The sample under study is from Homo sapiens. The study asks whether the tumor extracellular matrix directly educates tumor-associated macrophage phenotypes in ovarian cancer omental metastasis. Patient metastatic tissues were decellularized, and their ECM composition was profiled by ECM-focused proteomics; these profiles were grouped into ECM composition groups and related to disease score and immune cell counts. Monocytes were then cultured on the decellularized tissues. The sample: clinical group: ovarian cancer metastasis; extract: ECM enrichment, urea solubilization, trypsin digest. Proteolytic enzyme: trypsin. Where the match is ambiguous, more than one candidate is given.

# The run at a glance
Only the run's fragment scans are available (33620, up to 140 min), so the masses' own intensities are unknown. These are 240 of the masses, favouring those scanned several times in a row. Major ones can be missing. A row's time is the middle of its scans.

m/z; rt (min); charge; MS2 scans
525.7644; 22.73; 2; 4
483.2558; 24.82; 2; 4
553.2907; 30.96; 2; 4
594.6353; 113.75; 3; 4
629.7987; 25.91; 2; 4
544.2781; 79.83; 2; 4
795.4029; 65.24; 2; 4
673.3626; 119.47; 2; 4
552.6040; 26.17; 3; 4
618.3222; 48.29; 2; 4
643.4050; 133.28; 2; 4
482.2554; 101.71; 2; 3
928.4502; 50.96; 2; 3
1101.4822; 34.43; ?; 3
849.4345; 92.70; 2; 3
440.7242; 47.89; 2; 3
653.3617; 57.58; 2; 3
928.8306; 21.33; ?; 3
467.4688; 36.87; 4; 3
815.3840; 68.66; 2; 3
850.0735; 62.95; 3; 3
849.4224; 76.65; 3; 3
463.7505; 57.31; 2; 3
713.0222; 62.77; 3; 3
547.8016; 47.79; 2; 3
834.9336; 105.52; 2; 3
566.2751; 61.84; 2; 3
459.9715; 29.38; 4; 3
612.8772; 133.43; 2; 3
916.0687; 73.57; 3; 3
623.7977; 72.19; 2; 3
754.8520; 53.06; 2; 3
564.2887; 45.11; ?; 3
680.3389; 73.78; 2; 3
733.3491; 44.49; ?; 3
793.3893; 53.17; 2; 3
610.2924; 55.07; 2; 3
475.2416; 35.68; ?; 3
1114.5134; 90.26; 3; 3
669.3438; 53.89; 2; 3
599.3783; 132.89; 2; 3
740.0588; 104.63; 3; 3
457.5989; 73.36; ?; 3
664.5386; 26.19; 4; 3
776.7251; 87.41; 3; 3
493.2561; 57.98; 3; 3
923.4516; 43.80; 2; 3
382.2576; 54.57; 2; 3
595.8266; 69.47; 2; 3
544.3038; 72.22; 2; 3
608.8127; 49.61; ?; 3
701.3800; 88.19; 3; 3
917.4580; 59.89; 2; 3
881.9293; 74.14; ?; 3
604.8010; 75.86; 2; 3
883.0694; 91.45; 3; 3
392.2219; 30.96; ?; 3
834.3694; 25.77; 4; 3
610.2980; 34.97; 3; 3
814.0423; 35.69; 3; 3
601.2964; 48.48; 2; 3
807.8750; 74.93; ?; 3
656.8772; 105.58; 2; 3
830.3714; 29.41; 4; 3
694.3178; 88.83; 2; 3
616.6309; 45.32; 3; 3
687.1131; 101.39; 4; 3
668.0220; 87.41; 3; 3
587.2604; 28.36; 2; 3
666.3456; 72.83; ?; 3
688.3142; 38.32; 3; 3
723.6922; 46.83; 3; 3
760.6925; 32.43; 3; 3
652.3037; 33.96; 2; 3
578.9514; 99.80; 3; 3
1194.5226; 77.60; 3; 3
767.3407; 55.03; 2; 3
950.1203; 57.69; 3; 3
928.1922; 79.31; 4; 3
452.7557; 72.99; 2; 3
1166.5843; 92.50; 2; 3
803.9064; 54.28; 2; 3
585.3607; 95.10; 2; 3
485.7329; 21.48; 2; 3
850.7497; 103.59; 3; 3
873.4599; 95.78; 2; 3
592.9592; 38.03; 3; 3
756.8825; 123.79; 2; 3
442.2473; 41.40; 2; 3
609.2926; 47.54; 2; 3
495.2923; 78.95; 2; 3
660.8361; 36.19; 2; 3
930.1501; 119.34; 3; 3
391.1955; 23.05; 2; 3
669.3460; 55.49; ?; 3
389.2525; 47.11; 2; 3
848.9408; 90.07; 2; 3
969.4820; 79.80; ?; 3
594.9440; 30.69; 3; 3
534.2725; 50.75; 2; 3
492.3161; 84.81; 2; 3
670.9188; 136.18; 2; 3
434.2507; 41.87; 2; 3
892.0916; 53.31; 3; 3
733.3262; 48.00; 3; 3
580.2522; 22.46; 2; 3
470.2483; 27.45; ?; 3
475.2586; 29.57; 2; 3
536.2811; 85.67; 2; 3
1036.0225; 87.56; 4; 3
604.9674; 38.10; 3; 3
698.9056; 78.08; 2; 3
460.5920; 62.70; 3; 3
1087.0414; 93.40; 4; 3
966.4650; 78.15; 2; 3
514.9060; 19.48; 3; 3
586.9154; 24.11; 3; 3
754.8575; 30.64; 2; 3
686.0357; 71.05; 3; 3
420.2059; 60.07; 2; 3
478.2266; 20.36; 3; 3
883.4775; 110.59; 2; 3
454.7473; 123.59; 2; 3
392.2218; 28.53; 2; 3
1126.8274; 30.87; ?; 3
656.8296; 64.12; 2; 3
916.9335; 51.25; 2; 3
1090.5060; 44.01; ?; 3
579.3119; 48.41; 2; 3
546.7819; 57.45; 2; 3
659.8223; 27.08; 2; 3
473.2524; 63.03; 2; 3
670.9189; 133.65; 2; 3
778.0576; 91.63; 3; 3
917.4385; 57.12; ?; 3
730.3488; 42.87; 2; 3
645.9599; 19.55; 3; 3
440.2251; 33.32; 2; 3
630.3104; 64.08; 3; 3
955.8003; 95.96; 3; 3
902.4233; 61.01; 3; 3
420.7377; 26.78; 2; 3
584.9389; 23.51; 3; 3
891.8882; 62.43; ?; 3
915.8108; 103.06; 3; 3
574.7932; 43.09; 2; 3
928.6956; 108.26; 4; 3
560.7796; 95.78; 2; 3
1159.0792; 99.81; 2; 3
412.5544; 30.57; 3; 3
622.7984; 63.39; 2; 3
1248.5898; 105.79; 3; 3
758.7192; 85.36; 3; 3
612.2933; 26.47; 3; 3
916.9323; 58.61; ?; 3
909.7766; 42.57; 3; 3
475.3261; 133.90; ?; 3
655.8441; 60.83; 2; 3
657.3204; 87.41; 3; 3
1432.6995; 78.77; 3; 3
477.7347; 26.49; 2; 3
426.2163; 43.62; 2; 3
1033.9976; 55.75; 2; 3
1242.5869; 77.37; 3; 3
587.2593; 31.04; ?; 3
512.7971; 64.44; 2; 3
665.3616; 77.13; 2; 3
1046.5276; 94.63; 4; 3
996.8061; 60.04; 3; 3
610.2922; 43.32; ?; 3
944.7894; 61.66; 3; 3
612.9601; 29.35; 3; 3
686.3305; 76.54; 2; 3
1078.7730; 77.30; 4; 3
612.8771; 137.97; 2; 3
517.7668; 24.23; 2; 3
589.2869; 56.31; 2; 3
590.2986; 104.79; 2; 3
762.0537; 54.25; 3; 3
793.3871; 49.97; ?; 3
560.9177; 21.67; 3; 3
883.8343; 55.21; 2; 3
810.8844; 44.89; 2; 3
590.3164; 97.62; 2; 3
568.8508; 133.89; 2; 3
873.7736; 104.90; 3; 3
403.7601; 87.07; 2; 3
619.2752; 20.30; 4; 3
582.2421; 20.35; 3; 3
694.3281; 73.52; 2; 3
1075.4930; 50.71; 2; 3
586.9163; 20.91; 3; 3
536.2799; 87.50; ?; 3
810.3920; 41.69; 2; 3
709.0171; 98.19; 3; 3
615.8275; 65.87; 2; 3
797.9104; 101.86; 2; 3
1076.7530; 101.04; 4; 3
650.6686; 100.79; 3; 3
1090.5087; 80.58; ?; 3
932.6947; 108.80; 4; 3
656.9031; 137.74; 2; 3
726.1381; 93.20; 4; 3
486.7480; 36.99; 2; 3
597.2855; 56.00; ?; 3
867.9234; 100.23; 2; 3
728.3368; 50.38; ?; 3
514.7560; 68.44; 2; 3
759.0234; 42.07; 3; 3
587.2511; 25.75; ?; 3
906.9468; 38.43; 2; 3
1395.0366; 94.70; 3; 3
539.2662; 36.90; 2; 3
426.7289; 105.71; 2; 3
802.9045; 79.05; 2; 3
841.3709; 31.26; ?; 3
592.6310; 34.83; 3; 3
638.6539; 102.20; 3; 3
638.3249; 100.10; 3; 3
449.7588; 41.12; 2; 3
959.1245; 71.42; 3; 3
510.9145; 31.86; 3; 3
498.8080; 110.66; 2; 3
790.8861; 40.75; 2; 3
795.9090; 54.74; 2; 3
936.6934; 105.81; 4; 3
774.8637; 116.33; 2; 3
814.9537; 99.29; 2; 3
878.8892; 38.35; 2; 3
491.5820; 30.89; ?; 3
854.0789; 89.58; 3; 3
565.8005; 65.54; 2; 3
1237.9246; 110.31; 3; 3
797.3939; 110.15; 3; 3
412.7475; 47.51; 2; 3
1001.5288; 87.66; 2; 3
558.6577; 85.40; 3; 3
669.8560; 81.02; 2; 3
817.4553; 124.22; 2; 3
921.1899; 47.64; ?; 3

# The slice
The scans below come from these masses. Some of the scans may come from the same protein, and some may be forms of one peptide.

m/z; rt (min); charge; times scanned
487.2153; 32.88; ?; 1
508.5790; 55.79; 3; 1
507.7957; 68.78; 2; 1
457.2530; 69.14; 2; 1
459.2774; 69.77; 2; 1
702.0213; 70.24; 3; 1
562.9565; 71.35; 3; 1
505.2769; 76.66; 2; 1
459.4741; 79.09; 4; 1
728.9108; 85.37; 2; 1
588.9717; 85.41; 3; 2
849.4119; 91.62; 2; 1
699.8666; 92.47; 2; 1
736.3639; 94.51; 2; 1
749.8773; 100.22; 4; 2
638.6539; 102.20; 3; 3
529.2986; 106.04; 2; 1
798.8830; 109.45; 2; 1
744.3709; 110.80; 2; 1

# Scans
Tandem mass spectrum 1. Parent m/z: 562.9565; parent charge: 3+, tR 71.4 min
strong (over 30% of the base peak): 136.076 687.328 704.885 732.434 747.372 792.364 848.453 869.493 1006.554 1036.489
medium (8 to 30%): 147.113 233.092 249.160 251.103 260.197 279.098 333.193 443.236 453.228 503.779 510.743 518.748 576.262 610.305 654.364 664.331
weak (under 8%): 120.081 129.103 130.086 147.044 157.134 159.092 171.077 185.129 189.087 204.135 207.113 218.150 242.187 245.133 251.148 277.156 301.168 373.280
Interpreted peaks:
  869.493 y7
  1006.554 y8
  704.885 y12++
  136.076 imm. Y
  732.434 y6
  654.364 y11++
  251.103 a2
  503.779 y8++
  279.098 b2
  260.197 y2
  147.113 y1
  129.103 y1-H2O
  373.280 y3
  130.086 y1-NH3
  171.077 internal TS-H2O
  245.133 internal IM
  242.187 y2-H2O
  189.087 internal TS
First choice: YN[Deamidated]TSTLHHDIMLLK (prob. 0.90)
Source protein: Chymase (CMA1, P23946)

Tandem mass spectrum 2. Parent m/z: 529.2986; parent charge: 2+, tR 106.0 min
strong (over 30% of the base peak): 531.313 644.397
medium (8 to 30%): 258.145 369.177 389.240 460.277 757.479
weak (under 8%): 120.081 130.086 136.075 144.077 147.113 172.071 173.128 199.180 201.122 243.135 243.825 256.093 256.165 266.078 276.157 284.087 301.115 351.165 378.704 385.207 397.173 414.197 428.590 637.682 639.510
Interpreted peaks:
  644.397 y6
  531.313 y5
  757.479 y7
  460.277 y4
  389.240 y3
  258.145 y2-H2O
  172.071 b1
  284.087 b2-NH3
  301.115 b2
  256.165 internal LAA
  276.157 y2
  397.173 b3-NH3
  414.197 b3
  147.113 y1
  385.207 internal AALE
  144.077 a1
  243.135 internal EI
  130.086 y1-NH3
First choice: [Carbamyl]-QEILAALEK (prob. 0.85)
Source protein: Prosaposin (PSAP, P07602)

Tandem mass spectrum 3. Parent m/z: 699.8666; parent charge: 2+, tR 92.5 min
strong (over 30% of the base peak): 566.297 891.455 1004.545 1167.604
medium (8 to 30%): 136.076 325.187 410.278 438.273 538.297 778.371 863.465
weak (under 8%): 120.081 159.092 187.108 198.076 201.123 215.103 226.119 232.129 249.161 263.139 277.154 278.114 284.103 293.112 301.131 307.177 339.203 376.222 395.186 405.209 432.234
Interpreted peaks:
  1004.545 b9
  891.455 b8
  1167.604 b10
  566.297 b5
  863.465 a8
  778.371 b7
  538.297 a5
  136.076 imm. Y
  278.114 internal YN
  215.103 y2-NH3
  232.129 y2
  201.123 a2
  277.154 internal IY
  249.161 internal IY-CO
First choice: LDSLHPDLIYNV (prob. 0.85)
Source protein: Coronin-1B (CORO1B, Q9BR76)

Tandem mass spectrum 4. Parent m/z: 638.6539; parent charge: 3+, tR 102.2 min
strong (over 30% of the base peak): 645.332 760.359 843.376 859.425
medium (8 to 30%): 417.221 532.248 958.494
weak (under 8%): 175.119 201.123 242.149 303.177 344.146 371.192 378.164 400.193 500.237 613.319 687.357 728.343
Interpreted peaks:
  859.425 y7
  760.359 y6
  645.332 y5
  843.376 b7
  958.494 y8
  532.248 y4
  417.221 y3
  728.343 b6
  613.319 b5
  500.237 b4
  344.146 internal LDD
  242.149 b2
  371.192 b3
  400.193 y3-NH3
  303.177 y2
  175.119 y1
First choice: LQQ[Deamidated]ELDDLVVDLDNQR (prob. 0.85); else LQ[Deamidated]QELDDLVVDLDNQR (prob. 0.15)
Source protein: Myosin-11 (MYH11, P35749)

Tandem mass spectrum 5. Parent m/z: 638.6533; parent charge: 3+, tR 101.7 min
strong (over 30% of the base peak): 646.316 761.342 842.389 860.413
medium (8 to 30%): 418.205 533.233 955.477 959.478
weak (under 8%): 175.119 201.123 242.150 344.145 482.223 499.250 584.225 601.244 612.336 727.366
Interpreted peaks:
  860.413 y7
  761.342 y6
  842.389 b7
  646.316 y5
  959.478 y8
  955.477 b8
  533.233 y4
  418.205 y3
  727.366 b6
  499.250 b4
  612.336 b5
  344.145 internal LDD
  242.150 b2
  482.223 b4-NH3
  175.119 y1
First choice: LQQELDDLVVDLDNQ[Deamidated]R (prob. 0.50); else LQQELDDLVVDLDN[Deamidated]QR (prob. 0.45)
Source protein: Myosin-11 (MYH11, P35749)

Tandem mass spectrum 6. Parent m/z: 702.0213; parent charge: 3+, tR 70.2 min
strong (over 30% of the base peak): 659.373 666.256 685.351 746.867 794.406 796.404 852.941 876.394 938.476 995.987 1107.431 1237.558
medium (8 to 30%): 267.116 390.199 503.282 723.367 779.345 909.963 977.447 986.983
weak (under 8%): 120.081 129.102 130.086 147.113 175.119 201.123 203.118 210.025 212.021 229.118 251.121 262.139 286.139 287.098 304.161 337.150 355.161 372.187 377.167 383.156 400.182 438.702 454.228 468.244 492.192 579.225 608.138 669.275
Interpreted peaks:
  938.476 y17++
  995.987 y18++
  796.404 y14++
  876.394 y8
  746.867 y13++
  1237.558 y11
  666.256 y6
  852.941 y15++
  986.983 y18-H2O++
  909.963 y16++
  977.447 y9
  779.345 y7
  262.139 y2
  579.225 y5
  372.187 a4
  377.167 y3
  492.192 y4
  400.182 b4
  229.118 b2
  287.098 internal DGN
  201.123 a2
  383.156 b4-NH3
  147.113 y1
  438.702 y8++
  286.139 b3
  129.102 y1-H2O
  130.086 y1-NH3
First choice: IDGNLVVRPYTPISSDDDK (prob. 0.99)
Source protein: NADH-cytochrome b5 reductase 3 (CYB5R3, P00387)

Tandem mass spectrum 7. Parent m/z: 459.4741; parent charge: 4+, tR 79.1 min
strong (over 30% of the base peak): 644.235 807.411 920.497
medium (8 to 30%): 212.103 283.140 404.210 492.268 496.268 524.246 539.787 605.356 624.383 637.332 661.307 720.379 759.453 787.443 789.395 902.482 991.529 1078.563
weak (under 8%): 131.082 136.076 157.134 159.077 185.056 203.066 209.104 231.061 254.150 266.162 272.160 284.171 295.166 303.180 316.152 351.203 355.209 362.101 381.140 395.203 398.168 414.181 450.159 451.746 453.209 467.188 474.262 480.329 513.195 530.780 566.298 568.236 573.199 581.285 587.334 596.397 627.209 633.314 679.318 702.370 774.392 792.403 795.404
Interpreted peaks:
  807.411 y7
  920.497 y8
  644.235 b6
  720.379 y6
  605.356 y5
  539.787 y10++
  789.395 y7-H2O
  283.140 internal PNA
  1078.563 y10
  492.268 y4
  404.210 y7++
  212.103 internal PN
  991.529 y9
  496.268 y9++
  902.482 y8-H2O
  573.199 b5
  355.209 y3
  451.746 y8-H2O++
  395.203 y7-H2O++
  627.209 b6-NH3
  530.780 y10-H2O++
  453.209 internal SDLH
  284.171 y2
  702.370 y6-H2O
  231.061 b2
  266.162 y2-H2O
  159.077 internal SA
  131.082 internal SA-CO
  272.160 internal ALS
  362.101 b3
  209.104 internal HA
  203.066 a2
  414.181 internal MPNA
  316.152 internal LSD
  254.150 internal ALS-H2O
  303.180 y5++
First choice: DDMPNALSALSDLHAHK (prob. 0.99)
Source protein: Hemoglobin subunit alpha (HBA1, P69905) (or a close relative)

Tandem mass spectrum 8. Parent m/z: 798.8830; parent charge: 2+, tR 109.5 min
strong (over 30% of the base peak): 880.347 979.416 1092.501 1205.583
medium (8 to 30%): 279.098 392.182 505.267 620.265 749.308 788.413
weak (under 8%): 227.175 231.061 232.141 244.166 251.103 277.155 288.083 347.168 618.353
Interpreted peaks:
  979.416 y9
  1092.501 y10
  880.347 y8
  1205.583 y11
  392.182 b3
  620.265 y6
  749.308 y7
  279.098 b2
  505.267 b4
  288.083 internal DDG
  347.168 y3
  232.141 y2
  251.103 a2
  618.353 b5
  231.061 internal DD
  277.155 internal YL
  227.175 internal LL
First choice: DYLLLVMEGTDDGR (prob. 0.99)
Source protein: Adipocyte plasma membrane-associated protein (APMAP, Q9HDC9)

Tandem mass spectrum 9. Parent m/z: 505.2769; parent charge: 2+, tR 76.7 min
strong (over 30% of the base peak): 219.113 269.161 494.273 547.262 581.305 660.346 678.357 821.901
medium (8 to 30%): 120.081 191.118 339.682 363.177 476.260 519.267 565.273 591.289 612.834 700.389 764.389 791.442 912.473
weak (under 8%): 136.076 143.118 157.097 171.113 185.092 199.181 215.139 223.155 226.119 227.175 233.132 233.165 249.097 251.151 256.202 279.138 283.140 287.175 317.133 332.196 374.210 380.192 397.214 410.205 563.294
Interpreted peaks:
  678.357 y6
  494.273 y4
  219.113 b2
  581.305 y5
  269.161 y2
  660.346 y6-H2O
  547.262 internal PSPQH
  791.442 y7
  339.682 y6++
  191.118 a2
  120.081 imm. F
  476.260 y4-H2O
  363.177 internal PQH
  380.192 y3-NH3
  410.205 internal PSPQ
  563.294 y5-H2O
  226.119 internal PQ
  185.092 internal PS
  251.151 y2-H2O
  157.097 internal PS-CO
  332.196 b3
First choice: FALPSPQHI (prob. 0.99)
Source protein: NADH-cytochrome b5 reductase 3 (CYB5R3, P00387)

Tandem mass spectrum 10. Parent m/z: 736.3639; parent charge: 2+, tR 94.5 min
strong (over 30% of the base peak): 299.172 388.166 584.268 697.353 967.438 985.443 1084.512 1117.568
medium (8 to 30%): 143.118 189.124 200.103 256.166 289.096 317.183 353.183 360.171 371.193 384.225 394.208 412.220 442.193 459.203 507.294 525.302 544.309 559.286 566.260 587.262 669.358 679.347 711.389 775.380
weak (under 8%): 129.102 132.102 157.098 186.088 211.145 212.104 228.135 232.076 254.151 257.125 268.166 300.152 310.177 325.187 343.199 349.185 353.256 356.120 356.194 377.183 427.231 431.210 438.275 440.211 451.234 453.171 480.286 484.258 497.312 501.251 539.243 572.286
Interpreted peaks:
  985.443 b11
  1084.512 b12
  299.172 y3-H2O
  967.438 b11-H2O
  697.353 b8
  584.268 b7
  388.166 internal C[Carbamidomethyl]AGV
  679.347 b8-H2O
  669.358 a8
  566.260 b7-H2O
  775.380 y8
  371.193 y4-NH3
  289.096 internal C[Carbamidomethyl]AG
  317.183 y3
  189.124 y2
  544.309 y6
  325.187 internal GGPL
  228.135 internal AGV
  257.125 internal AQG
  132.102 y1
  484.258 internal PLLC[Carbamidomethyl]
  212.104 internal GGP
  268.166 internal GPL
  453.171 b6-H2O
  356.120 b5-H2O
  356.194 internal GVAQ
First choice: GDSGGPLLC[Carbamidomethyl]AGVAQGI (prob. 0.99)
Source protein: Chymase (CMA1, P23946)

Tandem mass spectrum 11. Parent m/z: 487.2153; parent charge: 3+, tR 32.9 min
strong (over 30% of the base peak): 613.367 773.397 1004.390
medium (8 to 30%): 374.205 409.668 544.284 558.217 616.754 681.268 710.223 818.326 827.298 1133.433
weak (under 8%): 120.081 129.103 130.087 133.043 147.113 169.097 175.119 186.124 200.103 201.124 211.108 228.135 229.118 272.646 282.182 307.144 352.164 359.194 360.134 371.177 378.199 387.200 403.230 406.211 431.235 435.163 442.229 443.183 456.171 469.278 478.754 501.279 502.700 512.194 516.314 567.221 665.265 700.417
Interpreted peaks:
  1004.390 y8
  818.326 y6
  1133.433 y9
  681.268 y5
  558.217 y9-H2O++
  409.668 y6++
  616.754 y10++
  502.700 y8++
  665.265 y11-NH3++
  307.144 y2
  567.221 y9++
  406.211 y3
  228.135 b2
  512.194 internal HC[Carbamidomethyl]DV
  129.103 y1-H2O
  211.108 b2-NH3
  133.043 imm. C(cam)
  147.113 y1
  130.087 y1-NH3
First choice: LNVEGEHC[Carbamidomethyl]DVC[Carbamidomethyl]K (prob. 0.99)
Source protein: Laminin subunit beta-1 (LAMB1, P07942)

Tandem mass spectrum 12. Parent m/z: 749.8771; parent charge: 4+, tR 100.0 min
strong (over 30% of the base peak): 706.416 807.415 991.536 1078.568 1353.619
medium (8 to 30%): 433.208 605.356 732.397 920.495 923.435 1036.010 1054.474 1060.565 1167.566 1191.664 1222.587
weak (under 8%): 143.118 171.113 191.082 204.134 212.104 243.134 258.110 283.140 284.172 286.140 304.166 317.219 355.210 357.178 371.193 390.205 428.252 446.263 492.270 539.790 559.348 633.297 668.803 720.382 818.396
Compared with scan 7, this peptide measures about 1161.61 Da heavier. Shared peaks include scan 7's y4, y5, y6, y7, y8, y9, y10 and y10++.
Interpreted peaks:
  1078.568 y10
  807.415 y7
  991.536 y9
  920.495 y8
  1191.664 y11
  1036.010 y19++
  1060.565 y10-H2O
  605.356 y5
  286.140 b3
  720.382 y6
  492.270 y4
  283.140 internal PNA
  212.104 internal PN
  143.118 a2
  357.178 b4
  539.790 y10++
  171.113 b2
  355.210 y3
  371.193 internal ADAL
  258.110 internal ADA
  284.172 y2
First choice: VADALTNAVAHVDDMPNALSALSDLHAHK (prob. 0.99)
Source protein: Hemoglobin subunit alpha (HBA1, P69905) (or a close relative)

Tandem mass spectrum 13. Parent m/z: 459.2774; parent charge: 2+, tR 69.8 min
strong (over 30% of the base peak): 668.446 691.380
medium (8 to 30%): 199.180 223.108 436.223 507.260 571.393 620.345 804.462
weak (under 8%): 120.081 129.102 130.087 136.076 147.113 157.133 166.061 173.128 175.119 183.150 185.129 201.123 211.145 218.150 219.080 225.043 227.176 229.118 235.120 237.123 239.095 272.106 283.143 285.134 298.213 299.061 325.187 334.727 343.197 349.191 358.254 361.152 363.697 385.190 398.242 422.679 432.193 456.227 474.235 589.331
Interpreted peaks:
  691.380 y7
  804.462 y8
  507.260 y5
  199.180 a2
  620.345 y6
  436.223 y4
  227.176 b2
  349.191 y3
  298.213 b3
  218.150 y2
  129.102 y1-H2O
  147.113 y1
  201.123 y2-NH3
  185.129 internal LA
  361.152 internal ASMA
  157.133 internal LA-CO
  343.197 internal ALAS
  130.087 y1-NH3
  219.080 internal SM
First choice: LLALASMAK (prob. 0.99)
Source protein: Calponin-1 (CNN1, P51911)

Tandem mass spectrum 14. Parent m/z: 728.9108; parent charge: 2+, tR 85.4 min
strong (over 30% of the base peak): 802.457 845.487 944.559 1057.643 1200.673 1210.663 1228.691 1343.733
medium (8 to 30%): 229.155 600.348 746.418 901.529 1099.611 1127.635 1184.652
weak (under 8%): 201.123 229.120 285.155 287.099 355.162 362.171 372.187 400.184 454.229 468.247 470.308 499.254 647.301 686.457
Against scan 6, this peptide measures about 647.24 Da lighter. The peaks in common include scan 6's b2 and b4. Shifted by that mass: that scan's y8 to 229.155 (y2 here).
Interpreted peaks:
  944.559 y8
  1228.691 b11
  1200.673 a11
  845.487 y7
  1057.643 y9
  1343.733 y12
  1210.663 b11-H2O
  746.418 y6
  1127.635 b10
  229.155 y2
  400.184 b4
  287.099 internal DGN
  229.120 b2
  285.155 internal GNL
  372.187 a4
  362.171 internal PYT
  201.123 a2
First choice: IDGNLVVRPYTPI (prob. 0.99)
Source protein: NADH-cytochrome b5 reductase 3 (CYB5R3, P00387)

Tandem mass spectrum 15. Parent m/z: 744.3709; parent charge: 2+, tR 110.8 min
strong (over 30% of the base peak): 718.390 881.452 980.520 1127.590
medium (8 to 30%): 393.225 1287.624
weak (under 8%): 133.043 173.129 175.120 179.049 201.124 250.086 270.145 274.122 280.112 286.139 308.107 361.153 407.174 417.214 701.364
Interpreted peaks:
  881.452 y7
  1127.590 y9
  980.520 y8
  718.390 y6
  1287.624 y10
  393.225 y3
  361.153 b3
  280.112 internal C[Carbamidomethyl]F-CO
  308.107 internal C[Carbamidomethyl]F
  701.364 y6-NH3
  407.174 internal C[Carbamidomethyl]FV
  133.043 imm. C(cam)
  173.129 a2
  201.124 b2
  175.120 y1
  274.122 internal LC[Carbamidomethyl]
First choice: SLC[Carbamidomethyl]FVYPLDFAR (prob. 0.99)
Source protein: ADP/ATP translocase 2 (SLC25A5, P05141) (or a close relative)

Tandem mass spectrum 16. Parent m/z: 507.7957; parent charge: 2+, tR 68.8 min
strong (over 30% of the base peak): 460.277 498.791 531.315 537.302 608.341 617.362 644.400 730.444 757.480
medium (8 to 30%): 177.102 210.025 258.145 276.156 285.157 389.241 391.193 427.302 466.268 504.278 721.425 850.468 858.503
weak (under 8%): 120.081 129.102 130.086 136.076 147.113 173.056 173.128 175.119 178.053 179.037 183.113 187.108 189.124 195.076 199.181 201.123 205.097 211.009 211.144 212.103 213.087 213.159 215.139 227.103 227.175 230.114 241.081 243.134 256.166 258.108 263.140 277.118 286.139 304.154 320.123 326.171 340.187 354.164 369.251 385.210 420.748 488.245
Relative to scan 2, the neutral mass is about 43.01 Da lighter. Shared peaks include scan 2's y1, y2, y3, y4, y5, y6 and y7. Shifted by that mass: scan 2's b2 to 258.108.
Interpreted peaks:
  644.400 y6
  531.315 y5
  608.341 b6-H2O
  757.480 y7
  498.791 precursor-H2O++
  537.302 b5-H2O
  460.277 y4
  389.241 y3
  850.468 b8-H2O
  258.145 y2-H2O
  721.425 b7-H2O
  466.268 b4-H2O
  276.156 y2
  129.102 y1-H2O
  256.166 internal LAA
  354.164 b3-NH3
  369.251 internal ILAA
  147.113 y1
  258.108 b2
  385.210 internal AALE
  230.114 a2
  130.086 y1-NH3
  227.175 internal IL
  241.081 b2-NH3
  199.181 internal IL-CO
  243.134 internal EI
  215.139 internal EI-CO
First choice: QEILAALEK (prob. 0.99)
Source protein: Prosaposin (PSAP, P07602)

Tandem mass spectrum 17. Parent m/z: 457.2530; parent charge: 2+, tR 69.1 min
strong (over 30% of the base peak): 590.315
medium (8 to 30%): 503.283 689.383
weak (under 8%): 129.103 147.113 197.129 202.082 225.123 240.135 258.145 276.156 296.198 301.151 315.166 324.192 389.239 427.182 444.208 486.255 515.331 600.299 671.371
Interpreted peaks:
  590.315 y5
  689.383 y6
  503.283 y4
  389.239 y3
  197.129 a2
  258.145 y2-H2O
  315.166 internal SNL
  276.156 y2
  202.082 internal SN
  671.371 y6-H2O
  444.208 internal SNLE
  486.255 y4-NH3
  324.192 b3
  296.198 a3
  147.113 y1
  225.123 b2
  301.151 internal VSN
  129.103 y1-H2O
First choice: [Gln->pyro-Glu]-QLVSNLEK (prob. 0.99)
Source protein: Myosin-11 (MYH11, P35749)

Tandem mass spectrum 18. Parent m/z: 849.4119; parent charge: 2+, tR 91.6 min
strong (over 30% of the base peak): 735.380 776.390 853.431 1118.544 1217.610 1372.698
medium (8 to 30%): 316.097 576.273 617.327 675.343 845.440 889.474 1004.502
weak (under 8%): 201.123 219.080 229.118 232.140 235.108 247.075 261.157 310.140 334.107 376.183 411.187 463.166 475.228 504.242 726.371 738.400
Interpreted peaks:
  1118.544 y10
  1217.610 y11
  776.390 y7
  889.474 y8
  1004.502 y9
  576.273 y5
  675.343 y6
  316.097 b3-H2O
  463.166 b4-H2O
  232.140 y2
  334.107 b3
  475.228 y4
  201.123 internal TV
  219.080 a2
  247.075 b2
  229.118 internal DL
  235.108 internal SF
First choice: N[Deamidated]MSFVNDLTVTQDGR (prob. 0.90)
Source protein: Adipocyte plasma membrane-associated protein (APMAP, Q9HDC9)

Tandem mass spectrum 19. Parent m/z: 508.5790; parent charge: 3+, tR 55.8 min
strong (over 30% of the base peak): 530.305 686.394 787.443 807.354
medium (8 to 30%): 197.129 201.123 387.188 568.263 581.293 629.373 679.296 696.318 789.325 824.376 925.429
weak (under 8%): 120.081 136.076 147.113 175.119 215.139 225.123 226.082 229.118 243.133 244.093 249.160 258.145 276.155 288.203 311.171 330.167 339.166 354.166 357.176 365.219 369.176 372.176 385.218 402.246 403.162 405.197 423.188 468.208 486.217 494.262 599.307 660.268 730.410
Interpreted peaks:
  807.354 y6-NH3
  568.263 y4
  679.296 y5-NH3
  696.318 y5
  824.376 y6
  925.429 y7
  581.293 b5-H2O
  387.188 y3-H2O
  276.155 y2
  599.307 b5
  468.208 b4-H2O
  405.197 y3
  258.145 y2-H2O
  486.217 b4
  354.166 b3-H2O
  215.139 a2
  225.123 b2-H2O
  136.076 imm. Y
  357.176 internal IEN
  243.133 b2
  372.176 b3
  147.113 y1
  339.166 internal IEN-H2O
First choice: EIENLTQQYEEK (prob. 0.99)
Source protein: Myosin-11 (MYH11, P35749)

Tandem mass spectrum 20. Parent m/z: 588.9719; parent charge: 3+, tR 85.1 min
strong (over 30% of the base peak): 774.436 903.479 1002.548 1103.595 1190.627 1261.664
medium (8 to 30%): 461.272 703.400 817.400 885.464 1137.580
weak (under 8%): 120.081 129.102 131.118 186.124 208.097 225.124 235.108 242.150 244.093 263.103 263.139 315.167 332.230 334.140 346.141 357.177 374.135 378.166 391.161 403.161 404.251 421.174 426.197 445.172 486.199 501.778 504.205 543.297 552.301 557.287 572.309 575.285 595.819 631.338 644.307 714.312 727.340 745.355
Interpreted peaks:
  903.479 y8
  1190.627 y11
  1002.548 y9
  774.436 y7
  1103.595 y10
  1261.664 y12
  703.400 y6
  885.464 y8-H2O
  817.400 y15-H2O++
  461.272 y4
  263.103 internal DF
  595.819 y11++
  235.108 internal DF-CO
  631.338 y12++
  572.309 y5-H2O
  332.230 y3
  334.140 internal DFA
  242.150 b2
  745.355 b7-H2O
  575.285 b5
  357.177 b3
  225.124 b2-NH3
  391.161 internal QDF
  644.307 b6-H2O
  552.301 y10++
  244.093 internal QD
  501.778 y9++
  120.081 imm. F
  543.297 y10-H2O++
  186.124 internal GK
  129.102 y1-H2O
  315.167 internal EGK
  421.174 internal DFAS
First choice: LQDFASTVEALEEGKK (prob. 0.99)
Source protein: Myosin-11 (MYH11, P35749)

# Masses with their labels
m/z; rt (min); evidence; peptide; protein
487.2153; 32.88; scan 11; LNVEGEHC[Carbamidomethyl]DVC[Carbamidomethyl]K; LAMB1
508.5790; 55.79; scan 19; EIENLTQQYEEK; MYH11
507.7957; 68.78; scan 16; QEILAALEK; PSAP
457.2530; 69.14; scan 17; [Gln->pyro-Glu]-QLVSNLEK; MYH11
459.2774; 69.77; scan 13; LLALASMAK; CNN1
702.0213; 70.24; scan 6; IDGNLVVRPYTPISSDDDK; CYB5R3
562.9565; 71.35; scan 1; YN[Deamidated]TSTLHHDIMLLK; CMA1
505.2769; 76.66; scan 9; FALPSPQHI; CYB5R3
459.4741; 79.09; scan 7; DDMPNALSALSDLHAHK; HBA1 (or a close relative)
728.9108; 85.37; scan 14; IDGNLVVRPYTPI; CYB5R3
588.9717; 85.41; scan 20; LQDFASTVEALEEGKK; MYH11
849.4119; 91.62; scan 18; N[Deamidated]MSFVNDLTVTQDGR; APMAP
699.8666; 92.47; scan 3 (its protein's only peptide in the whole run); LDSLHPDLIYNV; CORO1B (rests on one peptide)
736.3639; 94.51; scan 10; GDSGGPLLC[Carbamidomethyl]AGVAQGI; CMA1
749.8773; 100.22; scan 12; VADALTNAVAHVDDMPNALSALSDLHAHK; HBA1 (or a close relative)
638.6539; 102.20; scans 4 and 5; LQQ[Deamidated]ELDDLVVDLDNQR (site uncertain); MYH11
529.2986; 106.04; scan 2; [Carbamyl]-QEILAALEK; PSAP
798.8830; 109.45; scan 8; DYLLLVMEGTDDGR; APMAP
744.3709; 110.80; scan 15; SLC[Carbamidomethyl]FVYPLDFAR; SLC25A5 (or a close relative)

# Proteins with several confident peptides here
- Scans 1 and 10: 2 peptides of Chymase (CMA1, P23946). These scans cover residues 102-115 and 201-216 of its 247 residues.
- Scans 4, 5, 17, 19 and 20: 4 peptides of Myosin-11 (MYH11, P35749). These scans cover residues 1380-1395, 1400-1411 and 1425-1448 of its 1972 residues.
- Scans 6, 9 and 14: 3 peptides of NADH-cytochrome b5 reductase 3 (CYB5R3, P00387). These scans cover residues 62-70 and 85-103 of its 301 residues.
- Scans 7 and 12: 2 peptides of Hemoglobin subunit alpha (HBA1, P69905). These scans cover residues 63-91 of its 142 residues.
- Scans 8 and 18: 2 peptides of Adipocyte plasma membrane-associated protein (APMAP, Q9HDC9). These scans cover residues 196-210 and 225-238 of its 416 residues.